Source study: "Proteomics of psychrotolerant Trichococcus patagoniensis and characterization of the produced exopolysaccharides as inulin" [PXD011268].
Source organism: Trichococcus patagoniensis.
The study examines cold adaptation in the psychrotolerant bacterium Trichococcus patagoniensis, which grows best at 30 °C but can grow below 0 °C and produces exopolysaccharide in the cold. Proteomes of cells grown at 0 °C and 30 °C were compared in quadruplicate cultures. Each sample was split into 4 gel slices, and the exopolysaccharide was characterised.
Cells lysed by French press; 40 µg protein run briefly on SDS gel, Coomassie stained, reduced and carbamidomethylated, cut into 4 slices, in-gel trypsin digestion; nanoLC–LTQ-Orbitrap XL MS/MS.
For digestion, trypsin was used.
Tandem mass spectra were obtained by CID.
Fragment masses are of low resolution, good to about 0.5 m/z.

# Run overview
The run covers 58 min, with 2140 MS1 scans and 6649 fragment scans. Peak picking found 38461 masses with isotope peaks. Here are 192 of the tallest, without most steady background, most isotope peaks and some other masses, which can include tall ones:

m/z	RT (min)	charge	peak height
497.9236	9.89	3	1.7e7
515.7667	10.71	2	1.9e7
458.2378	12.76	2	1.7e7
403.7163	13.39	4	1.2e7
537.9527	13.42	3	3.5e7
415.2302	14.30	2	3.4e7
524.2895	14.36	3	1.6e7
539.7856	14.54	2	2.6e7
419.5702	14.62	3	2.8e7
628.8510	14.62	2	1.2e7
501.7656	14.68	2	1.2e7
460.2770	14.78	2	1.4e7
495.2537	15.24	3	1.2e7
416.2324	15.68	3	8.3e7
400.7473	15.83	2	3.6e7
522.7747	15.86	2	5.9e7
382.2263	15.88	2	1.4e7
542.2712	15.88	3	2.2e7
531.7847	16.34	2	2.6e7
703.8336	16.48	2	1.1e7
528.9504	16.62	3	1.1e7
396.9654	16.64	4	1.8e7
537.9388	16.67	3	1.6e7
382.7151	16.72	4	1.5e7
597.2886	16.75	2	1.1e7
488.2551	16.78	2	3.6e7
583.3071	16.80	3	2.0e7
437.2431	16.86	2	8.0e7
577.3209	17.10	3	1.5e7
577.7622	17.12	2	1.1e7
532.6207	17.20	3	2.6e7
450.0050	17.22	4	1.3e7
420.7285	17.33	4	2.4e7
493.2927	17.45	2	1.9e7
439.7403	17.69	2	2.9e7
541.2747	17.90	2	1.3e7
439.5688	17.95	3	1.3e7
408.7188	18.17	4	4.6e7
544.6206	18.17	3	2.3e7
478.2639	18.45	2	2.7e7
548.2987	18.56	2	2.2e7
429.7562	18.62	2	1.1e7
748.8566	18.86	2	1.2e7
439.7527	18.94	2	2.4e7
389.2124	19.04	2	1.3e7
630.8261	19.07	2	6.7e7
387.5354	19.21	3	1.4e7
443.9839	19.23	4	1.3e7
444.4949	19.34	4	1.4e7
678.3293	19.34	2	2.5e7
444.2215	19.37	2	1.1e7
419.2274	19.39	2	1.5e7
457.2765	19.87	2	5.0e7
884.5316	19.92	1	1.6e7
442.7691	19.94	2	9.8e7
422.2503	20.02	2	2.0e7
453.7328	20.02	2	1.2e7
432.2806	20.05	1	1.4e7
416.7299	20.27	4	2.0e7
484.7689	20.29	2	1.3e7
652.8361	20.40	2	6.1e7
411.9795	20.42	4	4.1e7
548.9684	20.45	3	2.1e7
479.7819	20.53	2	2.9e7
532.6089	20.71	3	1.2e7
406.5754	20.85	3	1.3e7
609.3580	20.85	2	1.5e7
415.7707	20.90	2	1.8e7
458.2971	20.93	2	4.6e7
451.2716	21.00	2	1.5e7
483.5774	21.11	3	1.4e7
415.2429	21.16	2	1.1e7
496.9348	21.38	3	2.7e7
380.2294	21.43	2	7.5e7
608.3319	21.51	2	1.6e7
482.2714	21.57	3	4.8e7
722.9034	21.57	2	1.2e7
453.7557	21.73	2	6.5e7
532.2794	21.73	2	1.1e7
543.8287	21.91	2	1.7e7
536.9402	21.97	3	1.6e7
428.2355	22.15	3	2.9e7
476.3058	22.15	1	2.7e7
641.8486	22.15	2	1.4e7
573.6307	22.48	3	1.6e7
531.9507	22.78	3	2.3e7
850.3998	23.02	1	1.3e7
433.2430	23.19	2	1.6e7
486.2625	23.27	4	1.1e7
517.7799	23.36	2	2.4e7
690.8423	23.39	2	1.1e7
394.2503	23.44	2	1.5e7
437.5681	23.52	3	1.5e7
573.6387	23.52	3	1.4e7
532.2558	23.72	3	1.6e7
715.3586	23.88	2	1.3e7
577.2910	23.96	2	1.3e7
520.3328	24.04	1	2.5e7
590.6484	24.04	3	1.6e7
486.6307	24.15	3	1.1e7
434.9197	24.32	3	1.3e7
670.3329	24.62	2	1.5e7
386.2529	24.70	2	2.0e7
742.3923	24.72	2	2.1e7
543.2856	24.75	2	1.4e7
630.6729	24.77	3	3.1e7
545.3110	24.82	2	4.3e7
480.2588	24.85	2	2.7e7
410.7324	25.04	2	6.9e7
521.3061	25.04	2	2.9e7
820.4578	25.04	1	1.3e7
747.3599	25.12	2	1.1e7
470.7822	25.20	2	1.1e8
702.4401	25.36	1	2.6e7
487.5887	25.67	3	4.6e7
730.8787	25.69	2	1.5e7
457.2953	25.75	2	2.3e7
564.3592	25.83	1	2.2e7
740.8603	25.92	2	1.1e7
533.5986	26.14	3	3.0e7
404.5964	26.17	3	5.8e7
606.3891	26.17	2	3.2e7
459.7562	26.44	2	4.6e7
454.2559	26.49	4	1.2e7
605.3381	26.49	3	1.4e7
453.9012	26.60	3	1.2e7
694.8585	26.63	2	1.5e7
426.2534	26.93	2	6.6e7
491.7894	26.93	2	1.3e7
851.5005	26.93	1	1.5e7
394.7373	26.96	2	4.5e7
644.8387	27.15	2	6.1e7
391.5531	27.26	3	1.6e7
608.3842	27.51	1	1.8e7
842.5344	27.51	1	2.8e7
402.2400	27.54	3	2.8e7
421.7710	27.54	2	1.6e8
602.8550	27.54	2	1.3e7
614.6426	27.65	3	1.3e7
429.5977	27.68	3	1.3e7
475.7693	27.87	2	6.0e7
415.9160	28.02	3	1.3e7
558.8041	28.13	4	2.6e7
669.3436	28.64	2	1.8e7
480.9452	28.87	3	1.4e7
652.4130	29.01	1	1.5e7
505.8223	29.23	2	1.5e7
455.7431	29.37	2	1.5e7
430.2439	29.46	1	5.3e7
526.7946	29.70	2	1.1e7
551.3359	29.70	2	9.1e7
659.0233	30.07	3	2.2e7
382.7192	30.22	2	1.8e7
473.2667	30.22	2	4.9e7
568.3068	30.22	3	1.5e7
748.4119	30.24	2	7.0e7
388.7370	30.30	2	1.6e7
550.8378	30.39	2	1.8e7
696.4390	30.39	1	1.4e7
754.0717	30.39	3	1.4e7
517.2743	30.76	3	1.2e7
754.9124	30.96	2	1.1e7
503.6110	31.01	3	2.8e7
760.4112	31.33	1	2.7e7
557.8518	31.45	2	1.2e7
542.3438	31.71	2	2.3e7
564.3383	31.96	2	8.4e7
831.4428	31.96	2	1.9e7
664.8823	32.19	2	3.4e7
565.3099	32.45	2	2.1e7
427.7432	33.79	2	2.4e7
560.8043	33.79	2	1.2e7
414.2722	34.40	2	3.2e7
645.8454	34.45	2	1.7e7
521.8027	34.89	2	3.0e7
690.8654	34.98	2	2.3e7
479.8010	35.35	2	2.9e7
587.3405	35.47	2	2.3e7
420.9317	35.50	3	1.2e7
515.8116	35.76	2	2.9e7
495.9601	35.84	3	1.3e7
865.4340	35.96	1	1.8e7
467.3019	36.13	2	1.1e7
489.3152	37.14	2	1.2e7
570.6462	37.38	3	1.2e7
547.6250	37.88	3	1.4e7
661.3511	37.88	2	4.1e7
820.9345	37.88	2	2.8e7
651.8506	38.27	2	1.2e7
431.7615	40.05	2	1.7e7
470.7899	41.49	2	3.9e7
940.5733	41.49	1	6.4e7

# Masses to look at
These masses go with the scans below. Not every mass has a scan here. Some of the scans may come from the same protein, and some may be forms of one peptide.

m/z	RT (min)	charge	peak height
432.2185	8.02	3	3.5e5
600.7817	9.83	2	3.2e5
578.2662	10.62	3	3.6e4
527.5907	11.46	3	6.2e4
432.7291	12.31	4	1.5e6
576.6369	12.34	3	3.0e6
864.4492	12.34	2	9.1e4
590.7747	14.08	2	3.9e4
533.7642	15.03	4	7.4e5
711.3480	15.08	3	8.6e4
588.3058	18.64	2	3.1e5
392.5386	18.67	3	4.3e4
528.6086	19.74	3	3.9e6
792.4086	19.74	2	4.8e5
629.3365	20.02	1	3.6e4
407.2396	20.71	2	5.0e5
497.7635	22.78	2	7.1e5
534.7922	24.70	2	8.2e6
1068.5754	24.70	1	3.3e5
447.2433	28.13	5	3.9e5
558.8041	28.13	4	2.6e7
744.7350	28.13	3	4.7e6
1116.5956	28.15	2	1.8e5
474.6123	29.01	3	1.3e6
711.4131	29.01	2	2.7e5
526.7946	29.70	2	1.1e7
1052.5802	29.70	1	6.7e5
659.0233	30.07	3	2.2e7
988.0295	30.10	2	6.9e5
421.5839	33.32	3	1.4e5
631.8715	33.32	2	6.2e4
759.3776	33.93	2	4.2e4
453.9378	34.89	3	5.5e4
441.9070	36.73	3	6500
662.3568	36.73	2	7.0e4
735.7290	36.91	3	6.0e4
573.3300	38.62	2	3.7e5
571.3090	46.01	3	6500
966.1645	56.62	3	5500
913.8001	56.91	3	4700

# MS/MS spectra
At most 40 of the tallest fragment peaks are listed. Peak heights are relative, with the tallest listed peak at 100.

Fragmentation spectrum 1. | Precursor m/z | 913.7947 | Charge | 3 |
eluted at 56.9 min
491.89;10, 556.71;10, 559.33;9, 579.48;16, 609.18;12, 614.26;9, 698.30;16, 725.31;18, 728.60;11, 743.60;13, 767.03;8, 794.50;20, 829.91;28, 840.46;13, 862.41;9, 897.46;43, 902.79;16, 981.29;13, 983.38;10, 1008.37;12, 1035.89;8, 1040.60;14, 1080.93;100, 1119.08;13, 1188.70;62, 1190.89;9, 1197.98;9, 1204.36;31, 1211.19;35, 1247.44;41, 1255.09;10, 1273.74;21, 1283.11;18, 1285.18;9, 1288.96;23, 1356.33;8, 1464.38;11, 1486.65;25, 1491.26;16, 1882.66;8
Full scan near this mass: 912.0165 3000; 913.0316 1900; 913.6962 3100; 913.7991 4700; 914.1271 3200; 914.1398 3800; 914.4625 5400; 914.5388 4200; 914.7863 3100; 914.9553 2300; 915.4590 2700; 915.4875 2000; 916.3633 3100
Fragment matches:
y5	579.48
b7	725.31
b14²⁺	743.60
b8	840.46
b20²⁺	1080.93
b22²⁺	1197.98
b23²⁺	1247.44
b24²⁺	1283.11
b14	1486.65
y17-NH3	1882.66
Candidates, best first:
1) LSGIQIIDPADYAELDEM(ox)VASFVAR - 0.90

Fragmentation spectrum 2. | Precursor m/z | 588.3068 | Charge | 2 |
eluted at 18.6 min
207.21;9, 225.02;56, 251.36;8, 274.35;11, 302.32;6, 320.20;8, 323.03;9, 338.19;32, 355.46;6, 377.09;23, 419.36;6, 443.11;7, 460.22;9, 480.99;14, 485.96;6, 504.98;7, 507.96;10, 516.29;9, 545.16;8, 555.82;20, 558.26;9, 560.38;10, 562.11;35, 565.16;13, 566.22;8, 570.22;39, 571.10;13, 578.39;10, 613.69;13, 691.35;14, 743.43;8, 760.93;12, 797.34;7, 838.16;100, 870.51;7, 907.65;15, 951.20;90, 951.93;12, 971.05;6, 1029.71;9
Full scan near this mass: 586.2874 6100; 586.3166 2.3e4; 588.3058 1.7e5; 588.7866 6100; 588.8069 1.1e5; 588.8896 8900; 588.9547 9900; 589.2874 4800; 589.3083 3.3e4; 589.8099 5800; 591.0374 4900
Fragment matches:
b2-H2O	207.21
b2	225.02
b3-H2O	320.20
b3	338.19
y4-H2O	443.11
y5-NH3 or y9²⁺	545.16
y5	562.11
y6	691.35
y7	838.16
y8	951.20
Candidates, best first:
1) SHLFETSQVK - 0.99

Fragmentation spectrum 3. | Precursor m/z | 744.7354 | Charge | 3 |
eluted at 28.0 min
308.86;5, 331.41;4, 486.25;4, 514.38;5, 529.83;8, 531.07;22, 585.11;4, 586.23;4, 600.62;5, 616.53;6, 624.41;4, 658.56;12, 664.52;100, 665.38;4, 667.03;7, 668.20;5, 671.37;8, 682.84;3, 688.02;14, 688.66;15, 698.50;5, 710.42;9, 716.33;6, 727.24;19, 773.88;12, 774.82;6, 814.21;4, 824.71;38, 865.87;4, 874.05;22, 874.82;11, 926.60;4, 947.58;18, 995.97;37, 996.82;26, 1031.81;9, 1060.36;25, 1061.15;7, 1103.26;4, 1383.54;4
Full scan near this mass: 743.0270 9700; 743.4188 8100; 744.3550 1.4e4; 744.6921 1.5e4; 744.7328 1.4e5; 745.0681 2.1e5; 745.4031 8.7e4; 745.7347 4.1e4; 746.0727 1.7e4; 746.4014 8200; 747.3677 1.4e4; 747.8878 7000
Fragment matches:
b5	486.25
y19³⁺	664.52
y20³⁺	688.02
y15²⁺	773.88
y16²⁺	824.71
y17²⁺	874.05
y18²⁺	947.58
y19²⁺	995.97
y20²⁺	1031.81
y21²⁺	1060.36
Candidates, best first:
1) IGAPFVTGASVEGTVEKQGKEK - 0.90

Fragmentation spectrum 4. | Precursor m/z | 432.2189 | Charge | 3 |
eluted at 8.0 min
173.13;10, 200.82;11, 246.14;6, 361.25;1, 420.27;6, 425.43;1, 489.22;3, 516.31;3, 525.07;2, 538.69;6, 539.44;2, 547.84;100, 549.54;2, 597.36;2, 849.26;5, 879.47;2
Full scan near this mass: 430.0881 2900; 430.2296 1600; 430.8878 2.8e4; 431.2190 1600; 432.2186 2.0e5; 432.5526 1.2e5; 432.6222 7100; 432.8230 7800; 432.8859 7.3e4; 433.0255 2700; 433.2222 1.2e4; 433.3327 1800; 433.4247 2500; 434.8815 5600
Fragment matches: -
Candidates, best first: unidentified

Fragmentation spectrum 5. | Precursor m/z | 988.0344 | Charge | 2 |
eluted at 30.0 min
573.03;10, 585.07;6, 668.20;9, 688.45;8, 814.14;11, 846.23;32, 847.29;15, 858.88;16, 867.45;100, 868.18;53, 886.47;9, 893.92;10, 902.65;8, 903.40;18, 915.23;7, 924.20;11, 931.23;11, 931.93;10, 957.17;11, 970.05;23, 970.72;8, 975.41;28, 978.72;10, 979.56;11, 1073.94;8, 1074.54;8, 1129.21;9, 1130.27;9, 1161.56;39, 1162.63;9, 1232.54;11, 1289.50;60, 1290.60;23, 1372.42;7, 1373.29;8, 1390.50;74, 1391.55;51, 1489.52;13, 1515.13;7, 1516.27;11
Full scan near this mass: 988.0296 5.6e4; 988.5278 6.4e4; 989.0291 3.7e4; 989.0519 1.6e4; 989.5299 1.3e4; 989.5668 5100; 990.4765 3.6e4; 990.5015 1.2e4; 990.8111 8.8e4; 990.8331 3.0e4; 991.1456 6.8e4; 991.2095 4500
Fragment matches:
b6	585.07
b7-H2O	668.20
y6	688.45
b9	814.14
y8	846.23
y8 13C	847.29
y17²⁺	867.45
b18²⁺	886.47
y18-H2O²⁺	893.92
y19²⁺	931.23
y9	975.41
parent-H2O²⁺	978.72
y10	1074.54
b12	1129.21
y11	1161.56
y11 13C	1162.63
y12	1232.54
y13	1289.50
y13 13C	1290.60
y14-H2O	1372.42
y14	1390.50
y14 13C	1391.55
y15	1489.52
Candidates, best first:
1) IGAPFVTGASVEGTVEKQGK - 0.99

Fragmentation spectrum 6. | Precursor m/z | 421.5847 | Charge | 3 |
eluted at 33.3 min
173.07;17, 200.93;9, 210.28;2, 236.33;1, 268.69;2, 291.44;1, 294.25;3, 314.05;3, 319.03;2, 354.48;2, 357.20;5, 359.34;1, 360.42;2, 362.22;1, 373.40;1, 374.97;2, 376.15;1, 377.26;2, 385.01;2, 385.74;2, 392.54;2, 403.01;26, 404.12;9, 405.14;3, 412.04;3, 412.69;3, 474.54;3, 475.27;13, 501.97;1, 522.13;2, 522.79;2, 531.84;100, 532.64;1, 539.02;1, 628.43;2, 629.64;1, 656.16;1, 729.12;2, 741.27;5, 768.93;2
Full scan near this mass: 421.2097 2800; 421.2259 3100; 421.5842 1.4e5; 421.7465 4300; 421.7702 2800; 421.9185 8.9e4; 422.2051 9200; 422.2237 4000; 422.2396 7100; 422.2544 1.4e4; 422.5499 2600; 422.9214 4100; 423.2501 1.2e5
Fragment matches:
a2	173.07
b2	200.93
y2	294.25
b3	314.05
y10³⁺	392.54
y8²⁺	475.27
y9²⁺	531.84
b7	741.27
Candidates, best first:
1) SLIGKEIVEFK - 0.99

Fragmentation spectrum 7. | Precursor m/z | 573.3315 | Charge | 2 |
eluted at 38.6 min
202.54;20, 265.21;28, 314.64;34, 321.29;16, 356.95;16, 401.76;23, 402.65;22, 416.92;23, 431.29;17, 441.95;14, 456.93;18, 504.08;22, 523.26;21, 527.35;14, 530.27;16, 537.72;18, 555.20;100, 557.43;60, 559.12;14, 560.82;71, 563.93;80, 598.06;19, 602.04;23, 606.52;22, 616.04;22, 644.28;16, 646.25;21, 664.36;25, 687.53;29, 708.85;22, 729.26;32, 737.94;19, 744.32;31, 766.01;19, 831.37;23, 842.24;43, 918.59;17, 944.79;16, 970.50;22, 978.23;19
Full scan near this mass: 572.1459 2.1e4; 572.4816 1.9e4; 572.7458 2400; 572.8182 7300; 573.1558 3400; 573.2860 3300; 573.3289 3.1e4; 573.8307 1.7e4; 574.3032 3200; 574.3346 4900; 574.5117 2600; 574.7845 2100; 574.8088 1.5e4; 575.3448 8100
Fragment matches:
y3	416.92
y4	530.27
parent-H2O²⁺	563.93
b6-H2O	598.06
b6	616.04
b7	729.26
y6	744.32
y7	831.37
b8	842.24
Candidates, best first:
1) SNLSTLLLER - 0.98

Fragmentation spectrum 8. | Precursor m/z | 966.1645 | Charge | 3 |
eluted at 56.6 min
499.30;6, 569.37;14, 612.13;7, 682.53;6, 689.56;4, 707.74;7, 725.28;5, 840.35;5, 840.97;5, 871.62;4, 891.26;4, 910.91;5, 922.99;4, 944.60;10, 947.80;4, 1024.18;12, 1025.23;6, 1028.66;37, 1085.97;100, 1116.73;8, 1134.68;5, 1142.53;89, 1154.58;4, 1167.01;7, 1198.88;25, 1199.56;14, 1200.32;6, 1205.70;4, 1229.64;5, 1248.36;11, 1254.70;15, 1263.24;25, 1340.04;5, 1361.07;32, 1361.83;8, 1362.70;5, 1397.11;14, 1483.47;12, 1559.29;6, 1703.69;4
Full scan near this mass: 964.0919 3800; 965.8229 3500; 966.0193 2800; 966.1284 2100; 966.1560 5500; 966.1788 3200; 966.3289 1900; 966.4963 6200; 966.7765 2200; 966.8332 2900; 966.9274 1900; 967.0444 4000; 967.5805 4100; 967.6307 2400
Fragment matches:
b5	499.30
b7	725.28
b8	840.35
y16²⁺	944.60
y18²⁺	1028.66
y19²⁺	1085.97
y20²⁺	1142.53
y21²⁺	1198.88
y22²⁺	1263.24
b25²⁺	1361.07
Candidates, best first:
1) LSGIQIIDPADYAELDEM(ox)VASFVARR via the M+1 peak - 0.90

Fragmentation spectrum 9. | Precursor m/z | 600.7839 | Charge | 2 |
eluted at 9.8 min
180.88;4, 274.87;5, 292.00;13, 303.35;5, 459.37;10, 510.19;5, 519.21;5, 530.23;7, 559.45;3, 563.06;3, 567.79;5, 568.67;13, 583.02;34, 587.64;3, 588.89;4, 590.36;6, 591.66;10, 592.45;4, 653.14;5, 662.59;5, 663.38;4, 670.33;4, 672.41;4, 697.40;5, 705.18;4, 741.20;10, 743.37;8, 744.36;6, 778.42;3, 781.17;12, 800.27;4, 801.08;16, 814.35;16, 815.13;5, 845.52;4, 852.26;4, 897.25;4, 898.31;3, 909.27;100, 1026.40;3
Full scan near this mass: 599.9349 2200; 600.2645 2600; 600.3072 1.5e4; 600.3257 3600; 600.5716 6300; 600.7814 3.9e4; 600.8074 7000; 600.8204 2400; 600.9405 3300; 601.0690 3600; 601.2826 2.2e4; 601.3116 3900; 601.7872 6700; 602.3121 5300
Fragment matches:
b2-NH3	274.87
b2	292.00
y10²⁺	519.21
y5	563.06
parent-H2O²⁺	591.66
y7	781.17
y8	852.26
y9	909.27
a10	1026.40
Candidates, best first:
1) YQGAAM(ox)TTVDK - 0.99

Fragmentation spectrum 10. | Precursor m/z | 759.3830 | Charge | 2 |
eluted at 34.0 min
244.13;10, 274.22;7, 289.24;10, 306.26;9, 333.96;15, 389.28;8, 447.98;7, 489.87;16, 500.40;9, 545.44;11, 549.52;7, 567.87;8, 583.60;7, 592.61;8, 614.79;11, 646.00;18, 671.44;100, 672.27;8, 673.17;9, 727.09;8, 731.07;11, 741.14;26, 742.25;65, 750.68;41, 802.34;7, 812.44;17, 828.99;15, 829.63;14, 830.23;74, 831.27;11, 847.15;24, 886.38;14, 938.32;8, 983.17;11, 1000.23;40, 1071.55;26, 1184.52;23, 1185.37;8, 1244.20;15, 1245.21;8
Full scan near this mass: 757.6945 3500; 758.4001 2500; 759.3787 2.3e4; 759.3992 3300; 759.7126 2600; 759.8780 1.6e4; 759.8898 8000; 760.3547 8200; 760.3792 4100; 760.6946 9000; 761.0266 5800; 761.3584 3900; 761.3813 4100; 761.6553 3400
Fragment matches:
y2	274.22
b2	333.96
y3	389.28
y12-H2O²⁺	583.60
y12²⁺	592.61
y6	671.44
y7	742.25
parent-H2O²⁺	750.68
b8-NH3	830.23
b8-NH3 13C	831.27
b8	847.15
y9	886.38
y10	1000.23
y11	1071.55
y12	1184.52
y12 13C	1185.37
b12	1244.20
b12 13C	1245.21
Candidates, best first:
1) WFLANGSAPGQDVR - 0.99

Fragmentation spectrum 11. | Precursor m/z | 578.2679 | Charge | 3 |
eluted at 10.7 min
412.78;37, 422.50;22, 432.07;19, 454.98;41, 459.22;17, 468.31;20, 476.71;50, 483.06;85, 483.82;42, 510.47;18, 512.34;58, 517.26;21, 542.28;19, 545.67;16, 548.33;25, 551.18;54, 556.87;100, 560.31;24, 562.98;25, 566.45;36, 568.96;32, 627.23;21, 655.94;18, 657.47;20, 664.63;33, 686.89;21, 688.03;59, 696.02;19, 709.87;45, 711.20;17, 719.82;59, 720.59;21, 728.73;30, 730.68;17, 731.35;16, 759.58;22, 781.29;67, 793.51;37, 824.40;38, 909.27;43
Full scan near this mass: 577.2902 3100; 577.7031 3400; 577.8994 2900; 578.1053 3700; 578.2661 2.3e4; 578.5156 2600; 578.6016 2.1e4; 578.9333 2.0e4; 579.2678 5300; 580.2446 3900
Relative to scan 9, the neutral mass is about 532.23 Da heavier. Recurring here: that scan's y5, y7 and y9. Shifted by that mass: scan 9's b2 to 824.40 (b6 here).
Fragment matches:
b6²⁺	412.78
b7-H2O²⁺	432.07
y9²⁺	454.98
b8²⁺	476.71
b9²⁺	512.34
y5	562.98
b11-H2O²⁺	627.23
y12²⁺	664.63
b12²⁺	686.89
b5	696.02
y13²⁺	728.73
y7	781.29
y14²⁺ or b14²⁺	793.51
b6	824.40
y9	909.27
Candidates, best first:
1) M(ox)EQKYQGAAM(ox)TTVDK - 0.99

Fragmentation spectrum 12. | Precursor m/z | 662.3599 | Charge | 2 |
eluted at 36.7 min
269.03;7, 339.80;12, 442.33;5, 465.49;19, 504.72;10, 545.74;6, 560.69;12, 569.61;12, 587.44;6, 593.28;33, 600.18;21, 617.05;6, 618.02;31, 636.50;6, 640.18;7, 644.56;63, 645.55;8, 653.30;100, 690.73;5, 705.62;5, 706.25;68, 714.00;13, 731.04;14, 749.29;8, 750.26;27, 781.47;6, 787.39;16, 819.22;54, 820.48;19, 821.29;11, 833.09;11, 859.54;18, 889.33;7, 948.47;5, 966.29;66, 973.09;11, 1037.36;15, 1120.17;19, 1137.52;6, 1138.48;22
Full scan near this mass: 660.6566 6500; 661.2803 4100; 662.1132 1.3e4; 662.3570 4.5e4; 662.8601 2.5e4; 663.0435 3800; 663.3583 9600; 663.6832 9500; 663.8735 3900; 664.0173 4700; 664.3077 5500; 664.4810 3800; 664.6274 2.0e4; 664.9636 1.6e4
Fragment matches:
b3-H2O	269.03
b4-H2O	339.80
y10²⁺	569.61
y5	593.28
b6-H2O	600.18
b6	618.02
parent-H2O²⁺	653.30
y6	706.25
b7	731.04
y7	819.22
y8	966.29
b9	973.09
y9	1037.36
b10	1120.17
y10	1138.48
Candidates, best first:
1) GQTAFIIQNFGK - 0.99

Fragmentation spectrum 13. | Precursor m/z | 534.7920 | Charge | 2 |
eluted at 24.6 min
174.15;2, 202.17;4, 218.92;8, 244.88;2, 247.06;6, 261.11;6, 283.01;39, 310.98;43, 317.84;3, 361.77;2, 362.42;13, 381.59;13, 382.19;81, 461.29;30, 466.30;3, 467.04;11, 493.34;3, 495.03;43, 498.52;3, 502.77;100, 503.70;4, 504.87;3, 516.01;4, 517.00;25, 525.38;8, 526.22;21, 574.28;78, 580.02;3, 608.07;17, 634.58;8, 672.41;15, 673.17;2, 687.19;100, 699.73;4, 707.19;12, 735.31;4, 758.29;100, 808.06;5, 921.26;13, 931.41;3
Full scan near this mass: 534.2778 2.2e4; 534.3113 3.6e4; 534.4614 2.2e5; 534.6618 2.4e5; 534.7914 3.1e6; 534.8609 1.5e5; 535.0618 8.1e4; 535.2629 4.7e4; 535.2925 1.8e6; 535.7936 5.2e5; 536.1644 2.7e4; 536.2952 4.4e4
Fragment matches:
y3	261.11
a2	283.01
b2	310.98
b3	382.19
y5 or y9²⁺	461.29
a4	467.04
b4	495.03
y6	574.28
b5	608.07
y7	687.19
b6	707.19
y8	758.29
b7	808.06
y9	921.26
Candidates, best first:
1) M(ox)YAIIVTGGK - 0.99

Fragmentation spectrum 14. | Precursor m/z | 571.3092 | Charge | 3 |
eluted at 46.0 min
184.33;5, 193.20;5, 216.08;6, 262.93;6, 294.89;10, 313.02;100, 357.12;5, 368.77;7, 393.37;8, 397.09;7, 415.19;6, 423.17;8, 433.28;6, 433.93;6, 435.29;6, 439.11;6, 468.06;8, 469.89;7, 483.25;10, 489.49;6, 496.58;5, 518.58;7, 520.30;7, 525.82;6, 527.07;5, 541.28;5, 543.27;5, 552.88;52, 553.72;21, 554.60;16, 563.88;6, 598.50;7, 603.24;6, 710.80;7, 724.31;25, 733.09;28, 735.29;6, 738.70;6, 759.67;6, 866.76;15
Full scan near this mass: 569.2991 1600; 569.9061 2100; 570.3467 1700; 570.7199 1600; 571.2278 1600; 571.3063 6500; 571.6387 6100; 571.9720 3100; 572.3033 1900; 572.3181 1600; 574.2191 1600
Fragment matches:
y8²⁺	433.93
y11²⁺	603.24
y13-H2O²⁺	724.31
Candidates, best first:
1) VFIFPEIQSGNIGYK - 0.90

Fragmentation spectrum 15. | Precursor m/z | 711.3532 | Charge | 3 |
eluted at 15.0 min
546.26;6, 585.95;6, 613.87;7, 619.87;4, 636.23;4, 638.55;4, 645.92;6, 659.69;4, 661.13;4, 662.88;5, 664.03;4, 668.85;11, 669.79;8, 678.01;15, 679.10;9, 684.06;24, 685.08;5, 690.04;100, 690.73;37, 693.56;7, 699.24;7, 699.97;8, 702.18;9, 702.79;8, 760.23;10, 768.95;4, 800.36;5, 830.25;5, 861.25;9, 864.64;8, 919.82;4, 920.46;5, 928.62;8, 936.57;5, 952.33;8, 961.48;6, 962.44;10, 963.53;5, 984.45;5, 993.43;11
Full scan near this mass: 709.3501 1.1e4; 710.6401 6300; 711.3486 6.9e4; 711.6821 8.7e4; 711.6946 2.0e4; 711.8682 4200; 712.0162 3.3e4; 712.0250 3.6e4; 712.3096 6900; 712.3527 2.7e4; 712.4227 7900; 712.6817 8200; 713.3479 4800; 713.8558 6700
Fragment matches:
y5	546.26
b11²⁺	636.23
y7	760.23
y15²⁺	800.36
b8	952.33
y9	962.44
y9 13C	963.53
b18²⁺ or y18²⁺	993.43
Candidates, best first:
1) M(ox)EQKYQGAAM(ox)TTVDKSALK - 0.99

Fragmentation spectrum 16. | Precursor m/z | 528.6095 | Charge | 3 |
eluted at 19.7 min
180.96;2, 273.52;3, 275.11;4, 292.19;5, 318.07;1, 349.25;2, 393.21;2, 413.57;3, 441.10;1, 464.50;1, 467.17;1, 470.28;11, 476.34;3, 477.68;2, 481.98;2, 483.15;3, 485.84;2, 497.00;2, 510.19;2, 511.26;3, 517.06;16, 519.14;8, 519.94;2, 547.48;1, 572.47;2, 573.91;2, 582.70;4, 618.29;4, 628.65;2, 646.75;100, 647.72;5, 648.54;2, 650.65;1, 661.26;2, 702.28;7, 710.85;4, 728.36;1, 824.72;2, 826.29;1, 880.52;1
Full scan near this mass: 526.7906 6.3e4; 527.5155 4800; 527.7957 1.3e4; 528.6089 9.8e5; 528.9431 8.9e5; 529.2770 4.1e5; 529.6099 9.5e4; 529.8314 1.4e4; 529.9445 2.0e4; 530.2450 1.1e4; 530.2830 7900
Fragment matches:
b2-NH3	275.11
b2	292.19
y9²⁺	481.98
y11-H2O²⁺	573.91
y11²⁺	582.70
y13²⁺	646.75
Candidates, best first:
1) YQGAAMTTVDKSALK - 0.99

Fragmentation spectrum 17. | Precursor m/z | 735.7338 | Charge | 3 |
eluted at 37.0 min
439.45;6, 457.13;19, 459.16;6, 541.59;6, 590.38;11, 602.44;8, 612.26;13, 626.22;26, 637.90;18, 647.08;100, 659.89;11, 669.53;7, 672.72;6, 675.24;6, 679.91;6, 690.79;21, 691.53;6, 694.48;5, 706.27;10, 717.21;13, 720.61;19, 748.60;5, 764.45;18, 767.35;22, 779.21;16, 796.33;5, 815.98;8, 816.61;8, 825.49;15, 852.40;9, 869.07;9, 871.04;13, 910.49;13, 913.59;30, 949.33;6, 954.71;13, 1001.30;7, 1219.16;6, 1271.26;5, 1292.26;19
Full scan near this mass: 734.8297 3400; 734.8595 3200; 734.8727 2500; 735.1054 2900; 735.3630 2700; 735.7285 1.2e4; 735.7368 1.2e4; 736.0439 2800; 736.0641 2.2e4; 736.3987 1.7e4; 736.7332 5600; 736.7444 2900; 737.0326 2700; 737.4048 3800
Fragment matches:
b10²⁺	590.38
y12²⁺	626.22
b11-H2O²⁺	637.90
b11²⁺	647.08
y13²⁺	690.79
y14²⁺	764.45
b14-H2O²⁺	779.21
y8	816.61
b7	825.49
y9	913.59
b8	954.71
Candidates, best first:
1) TNHIVLFEPQIPANTGNIAR - 0.90

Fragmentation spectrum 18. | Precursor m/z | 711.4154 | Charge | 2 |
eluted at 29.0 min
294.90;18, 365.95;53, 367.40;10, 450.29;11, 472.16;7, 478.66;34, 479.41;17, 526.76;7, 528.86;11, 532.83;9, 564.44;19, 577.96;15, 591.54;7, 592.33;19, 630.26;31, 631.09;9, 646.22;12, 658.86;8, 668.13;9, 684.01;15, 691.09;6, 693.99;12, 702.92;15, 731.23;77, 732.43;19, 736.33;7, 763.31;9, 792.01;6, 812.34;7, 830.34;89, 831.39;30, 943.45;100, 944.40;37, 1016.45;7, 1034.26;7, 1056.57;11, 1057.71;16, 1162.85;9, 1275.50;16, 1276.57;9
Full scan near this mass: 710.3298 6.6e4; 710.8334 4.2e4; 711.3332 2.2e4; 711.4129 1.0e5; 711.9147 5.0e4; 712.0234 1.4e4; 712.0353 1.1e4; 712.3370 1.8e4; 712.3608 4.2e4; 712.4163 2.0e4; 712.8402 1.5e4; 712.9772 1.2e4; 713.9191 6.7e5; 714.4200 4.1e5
Fragment matches:
b2	294.90
b3	365.95
y9²⁺	472.16
y10²⁺	528.86
y11²⁺	564.44
b5	592.33
y6	630.26
y6 13C	631.09
y12²⁺	646.22
b6	691.09
y7	731.23
y7 13C	732.43
y8-H2O	812.34
y8	830.34
y9	943.45
y9 13C	944.40
b10-H2O	1016.45
b10	1034.26
y10	1056.57
b12	1275.50
b12 13C	1276.57
Candidates, best first:
1) MYAIIVTGGKQLK - 0.99

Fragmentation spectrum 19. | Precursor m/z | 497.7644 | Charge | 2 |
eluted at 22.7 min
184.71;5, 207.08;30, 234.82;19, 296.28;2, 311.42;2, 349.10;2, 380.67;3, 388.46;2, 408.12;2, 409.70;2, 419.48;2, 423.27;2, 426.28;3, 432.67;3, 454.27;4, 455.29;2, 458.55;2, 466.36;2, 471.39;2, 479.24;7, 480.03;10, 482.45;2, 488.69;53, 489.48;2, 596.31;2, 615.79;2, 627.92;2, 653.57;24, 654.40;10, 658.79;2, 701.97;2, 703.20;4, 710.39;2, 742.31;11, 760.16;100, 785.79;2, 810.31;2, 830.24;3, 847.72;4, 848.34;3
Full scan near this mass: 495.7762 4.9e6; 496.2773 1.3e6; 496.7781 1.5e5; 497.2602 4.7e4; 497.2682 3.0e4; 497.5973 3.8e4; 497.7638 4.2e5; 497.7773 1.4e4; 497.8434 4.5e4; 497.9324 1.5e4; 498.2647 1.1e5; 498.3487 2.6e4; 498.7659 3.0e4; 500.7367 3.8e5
Fragment matches:
a2	207.08
b2	234.82
y7²⁺	380.67
y8²⁺	454.27
parent-H2O²⁺	488.69
y6	703.20
y7-H2O	742.31
y7	760.16
b8-H2O	830.24
b8	848.34
Candidates, best first:
1) SFGTNEVLK - 0.98

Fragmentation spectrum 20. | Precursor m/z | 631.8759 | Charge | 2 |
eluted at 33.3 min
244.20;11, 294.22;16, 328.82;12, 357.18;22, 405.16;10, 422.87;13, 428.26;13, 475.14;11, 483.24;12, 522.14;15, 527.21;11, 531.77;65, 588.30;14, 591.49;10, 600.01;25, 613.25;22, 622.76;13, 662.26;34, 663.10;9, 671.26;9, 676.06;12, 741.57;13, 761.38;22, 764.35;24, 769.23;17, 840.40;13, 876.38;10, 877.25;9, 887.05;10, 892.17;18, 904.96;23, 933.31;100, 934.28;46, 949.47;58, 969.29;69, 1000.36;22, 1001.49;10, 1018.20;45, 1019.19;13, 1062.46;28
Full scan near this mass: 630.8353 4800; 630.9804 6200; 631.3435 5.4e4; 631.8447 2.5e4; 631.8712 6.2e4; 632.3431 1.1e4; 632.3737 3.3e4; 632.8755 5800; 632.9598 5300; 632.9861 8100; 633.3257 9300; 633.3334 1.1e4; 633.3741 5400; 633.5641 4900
The same neutral mass as scan 6, in a different charge state and at about the same time. The peaks in common include scan 6's y2, y8²⁺ and y9²⁺.
Fragment matches:
y2	294.22
y3-H2O	405.16
y3	422.87
y8²⁺	475.14
y4	522.14
y9²⁺	531.77
y10²⁺	588.30
parent-H2O²⁺	622.76
y6	764.35
b8	840.40
y7	892.17
y8	949.47
b9	969.29
y9	1062.46
Candidates, best first:
1) SLIGKEIVEFK - 0.99

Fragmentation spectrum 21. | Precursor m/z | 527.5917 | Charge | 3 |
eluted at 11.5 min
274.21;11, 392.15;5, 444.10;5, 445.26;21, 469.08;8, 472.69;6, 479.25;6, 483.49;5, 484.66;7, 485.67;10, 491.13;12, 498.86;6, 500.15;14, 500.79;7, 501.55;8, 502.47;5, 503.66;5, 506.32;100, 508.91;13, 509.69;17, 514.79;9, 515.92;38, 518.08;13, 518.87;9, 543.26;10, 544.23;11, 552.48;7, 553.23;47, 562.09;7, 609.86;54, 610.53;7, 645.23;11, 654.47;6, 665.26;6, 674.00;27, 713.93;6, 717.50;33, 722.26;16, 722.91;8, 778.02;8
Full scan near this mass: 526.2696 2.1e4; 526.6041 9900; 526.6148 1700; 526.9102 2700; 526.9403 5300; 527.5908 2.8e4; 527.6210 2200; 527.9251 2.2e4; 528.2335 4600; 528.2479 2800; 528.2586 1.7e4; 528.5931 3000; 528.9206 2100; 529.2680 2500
Fragment matches:
y2	274.21
y7²⁺	445.26
y8²⁺	509.69
y9²⁺	553.23
y10²⁺	609.86
b11²⁺	654.47
y11²⁺	674.00
y12²⁺	717.50
Candidates, best first:
1) M(ox)SQLSETQKEEVR - 0.99

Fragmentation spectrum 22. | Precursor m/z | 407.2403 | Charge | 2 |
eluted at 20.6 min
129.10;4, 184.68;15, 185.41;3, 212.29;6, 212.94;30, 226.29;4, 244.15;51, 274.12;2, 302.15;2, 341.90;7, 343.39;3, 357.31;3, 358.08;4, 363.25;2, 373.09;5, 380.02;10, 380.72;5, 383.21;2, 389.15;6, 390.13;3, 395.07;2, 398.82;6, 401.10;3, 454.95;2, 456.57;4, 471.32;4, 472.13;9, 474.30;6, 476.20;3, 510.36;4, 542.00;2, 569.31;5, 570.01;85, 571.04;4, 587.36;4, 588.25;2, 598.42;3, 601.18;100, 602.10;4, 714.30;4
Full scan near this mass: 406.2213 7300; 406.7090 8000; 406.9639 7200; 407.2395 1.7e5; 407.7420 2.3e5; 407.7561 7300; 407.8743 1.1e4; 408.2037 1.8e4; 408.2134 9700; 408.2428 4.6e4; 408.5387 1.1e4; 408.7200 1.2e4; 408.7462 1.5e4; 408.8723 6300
Fragment matches:
b2	212.94
y2	244.15
y4	472.13
b5	570.01
b5 13C	571.04
y5	601.18
y5 13C	602.10
y6	714.30
Candidates, best first:
1) VLEIDPK - 0.98

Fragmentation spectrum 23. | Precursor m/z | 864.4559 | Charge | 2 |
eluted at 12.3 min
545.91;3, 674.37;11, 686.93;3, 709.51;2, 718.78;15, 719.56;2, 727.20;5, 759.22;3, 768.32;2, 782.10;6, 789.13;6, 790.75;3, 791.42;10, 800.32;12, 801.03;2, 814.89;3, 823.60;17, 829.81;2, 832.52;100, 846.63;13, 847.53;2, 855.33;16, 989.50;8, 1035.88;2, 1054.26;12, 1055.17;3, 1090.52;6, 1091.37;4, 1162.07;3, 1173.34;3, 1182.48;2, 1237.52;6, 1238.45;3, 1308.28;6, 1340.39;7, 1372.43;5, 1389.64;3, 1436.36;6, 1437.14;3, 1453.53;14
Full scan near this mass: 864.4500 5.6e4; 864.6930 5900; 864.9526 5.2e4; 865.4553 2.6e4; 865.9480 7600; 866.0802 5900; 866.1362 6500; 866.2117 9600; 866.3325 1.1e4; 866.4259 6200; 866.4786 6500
Fragment matches:
y6	674.37
y14²⁺	718.78
y7	789.13
b15²⁺	791.42
parent-H2O²⁺	855.33
y9	989.50
b10	1054.26
b10 13C	1055.17
y10	1090.52
y10 13C	1091.37
b11	1182.48
y11	1237.52
y11 13C	1238.45
b13	1340.39
b14	1453.53
Candidates, best first:
1) YQGAAM(ox)TTVDKSALKK - 0.99

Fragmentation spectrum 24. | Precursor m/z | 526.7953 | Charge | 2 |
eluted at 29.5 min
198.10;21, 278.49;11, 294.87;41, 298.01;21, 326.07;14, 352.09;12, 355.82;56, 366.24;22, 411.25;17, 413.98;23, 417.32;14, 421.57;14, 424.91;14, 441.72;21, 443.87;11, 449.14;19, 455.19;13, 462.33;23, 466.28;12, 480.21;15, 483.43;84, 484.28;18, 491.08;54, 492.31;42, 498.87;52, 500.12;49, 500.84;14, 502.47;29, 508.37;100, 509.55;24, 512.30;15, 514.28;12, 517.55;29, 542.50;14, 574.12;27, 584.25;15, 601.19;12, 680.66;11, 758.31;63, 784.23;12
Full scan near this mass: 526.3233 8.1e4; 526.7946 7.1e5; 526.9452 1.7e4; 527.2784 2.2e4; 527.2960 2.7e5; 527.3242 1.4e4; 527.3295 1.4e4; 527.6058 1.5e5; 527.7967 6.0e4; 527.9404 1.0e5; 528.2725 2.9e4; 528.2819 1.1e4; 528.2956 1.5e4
Fragment matches:
b2	294.87
parent-H2O²⁺	517.55
y6 or b5-H2O	574.12
y8	758.31
Candidates, best first:
1) MYAIIVTGGK - 0.90

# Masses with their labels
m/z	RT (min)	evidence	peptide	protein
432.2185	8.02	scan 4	unknown	-
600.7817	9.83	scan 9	YQGAAM(ox)TTVDK	Formate/nitrite transporter FocA (FNT family) (A0A2T5IR80)
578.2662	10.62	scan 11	M(ox)EQKYQGAAM(ox)TTVDK	Formate/nitrite transporter FocA (FNT family) (A0A2T5IR80)
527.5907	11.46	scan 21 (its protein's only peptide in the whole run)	M(ox)SQLSETQKEEVR	Acetyltransferase (GNAT) family protein (A0A2T5IM43) (rests on one peptide)
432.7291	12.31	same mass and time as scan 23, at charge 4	YQGAAM(ox)TTVDKSALKK	Formate/nitrite transporter FocA (FNT family) (A0A2T5IR80)
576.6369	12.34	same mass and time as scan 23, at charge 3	YQGAAM(ox)TTVDKSALKK	Formate/nitrite transporter FocA (FNT family) (A0A2T5IR80)
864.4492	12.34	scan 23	YQGAAM(ox)TTVDKSALKK	Formate/nitrite transporter FocA (FNT family) (A0A2T5IR80)
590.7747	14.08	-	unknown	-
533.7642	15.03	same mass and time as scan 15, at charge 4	M(ox)EQKYQGAAM(ox)TTVDKSALK	Formate/nitrite transporter FocA (FNT family) (A0A2T5IR80)
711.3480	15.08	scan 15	M(ox)EQKYQGAAM(ox)TTVDKSALK	Formate/nitrite transporter FocA (FNT family) (A0A2T5IR80)
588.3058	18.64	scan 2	SHLFETSQVK	Formate/nitrite transporter FocA (FNT family) (A0A2T5IR80)
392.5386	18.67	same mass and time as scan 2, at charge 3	SHLFETSQVK	Formate/nitrite transporter FocA (FNT family) (A0A2T5IR80)
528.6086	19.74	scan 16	YQGAAMTTVDKSALK	Formate/nitrite transporter FocA (FNT family) (A0A2T5IR80)
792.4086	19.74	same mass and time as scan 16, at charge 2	YQGAAMTTVDKSALK	Formate/nitrite transporter FocA (FNT family) (A0A2T5IR80)
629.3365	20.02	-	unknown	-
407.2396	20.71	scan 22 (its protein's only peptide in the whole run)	VLEIDPK	UPF0316 protein C8U37_1304 (A0A2T5I8W7) (rests on one peptide)
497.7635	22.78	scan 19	SFGTNEVLK	Amino acid ABC transporter ATP-binding protein (PAAT family) (A0A2T5IBQ3)
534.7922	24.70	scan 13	M(ox)YAIIVTGGK	rplU
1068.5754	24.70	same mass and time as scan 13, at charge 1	M(ox)YAIIVTGGK	rplU
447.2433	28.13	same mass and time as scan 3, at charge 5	IGAPFVTGASVEGTVEKQGKEK	rplU
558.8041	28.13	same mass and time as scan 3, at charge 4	IGAPFVTGASVEGTVEKQGKEK	rplU
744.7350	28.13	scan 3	IGAPFVTGASVEGTVEKQGKEK	rplU
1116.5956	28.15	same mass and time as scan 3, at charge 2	IGAPFVTGASVEGTVEKQGKEK	rplU
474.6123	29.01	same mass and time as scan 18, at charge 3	MYAIIVTGGKQLK	rplU
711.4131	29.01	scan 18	MYAIIVTGGKQLK	rplU
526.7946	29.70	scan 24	MYAIIVTGGK	rplU
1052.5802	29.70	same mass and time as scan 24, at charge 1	MYAIIVTGGK	rplU
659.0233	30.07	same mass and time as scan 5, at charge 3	IGAPFVTGASVEGTVEKQGK	rplU
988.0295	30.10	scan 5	IGAPFVTGASVEGTVEKQGK	rplU
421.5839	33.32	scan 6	SLIGKEIVEFK	Alkyl hydroperoxide reductase C (A0A2T5IKS8)
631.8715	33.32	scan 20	SLIGKEIVEFK	Alkyl hydroperoxide reductase C (A0A2T5IKS8)
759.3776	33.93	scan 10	WFLANGSAPGQDVR	valS
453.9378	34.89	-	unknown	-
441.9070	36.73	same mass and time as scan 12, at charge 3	GQTAFIIQNFGK	Nucleoside ABC transporter membrane protein (A0A2T5ILF9)
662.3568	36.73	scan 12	GQTAFIIQNFGK	Nucleoside ABC transporter membrane protein (A0A2T5ILF9)
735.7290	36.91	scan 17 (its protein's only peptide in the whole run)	TNHIVLFEPQIPANTGNIAR	Putative tRNA (cytidine(34)-2'-O)-methyltransferase (A0A2T5IQV5) (rests on one peptide)
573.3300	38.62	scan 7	SNLSTLLLER	Thioredoxin reductase (A0A2T5IMF8)
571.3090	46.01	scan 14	VFIFPEIQSGNIGYK	Phosphate acetyltransferase (A0A2T5IBR3)
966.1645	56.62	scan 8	LSGIQIIDPADYAELDEM(ox)VASFVARR via the M+1 peak	Phosphate acetyltransferase (A0A2T5IBR3)
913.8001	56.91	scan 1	LSGIQIIDPADYAELDEM(ox)VASFVAR	Phosphate acetyltransferase (A0A2T5IBR3)

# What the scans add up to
- Scans 1, 8 and 14: 3 peptides of Phosphate acetyltransferase (C8U37_12332, A0A2T5IBR3). These scans cover residues 100-125 and 299-313 of its 361 residues.
- Scans 2, 9, 11, 15, 16 and 23: 6 peptides of Formate/nitrite transporter FocA (FNT family) (C8U37_101174, A0A2T5IR80). These scans cover residues 1-30 of its 267 residues.
- Scans 3, 5, 13, 18 and 24: 4 peptides of Large ribosomal subunit protein bL21 (rplU, A0A2T5IR67). These scans cover residues 1-13 and 48-69 of its 102 residues.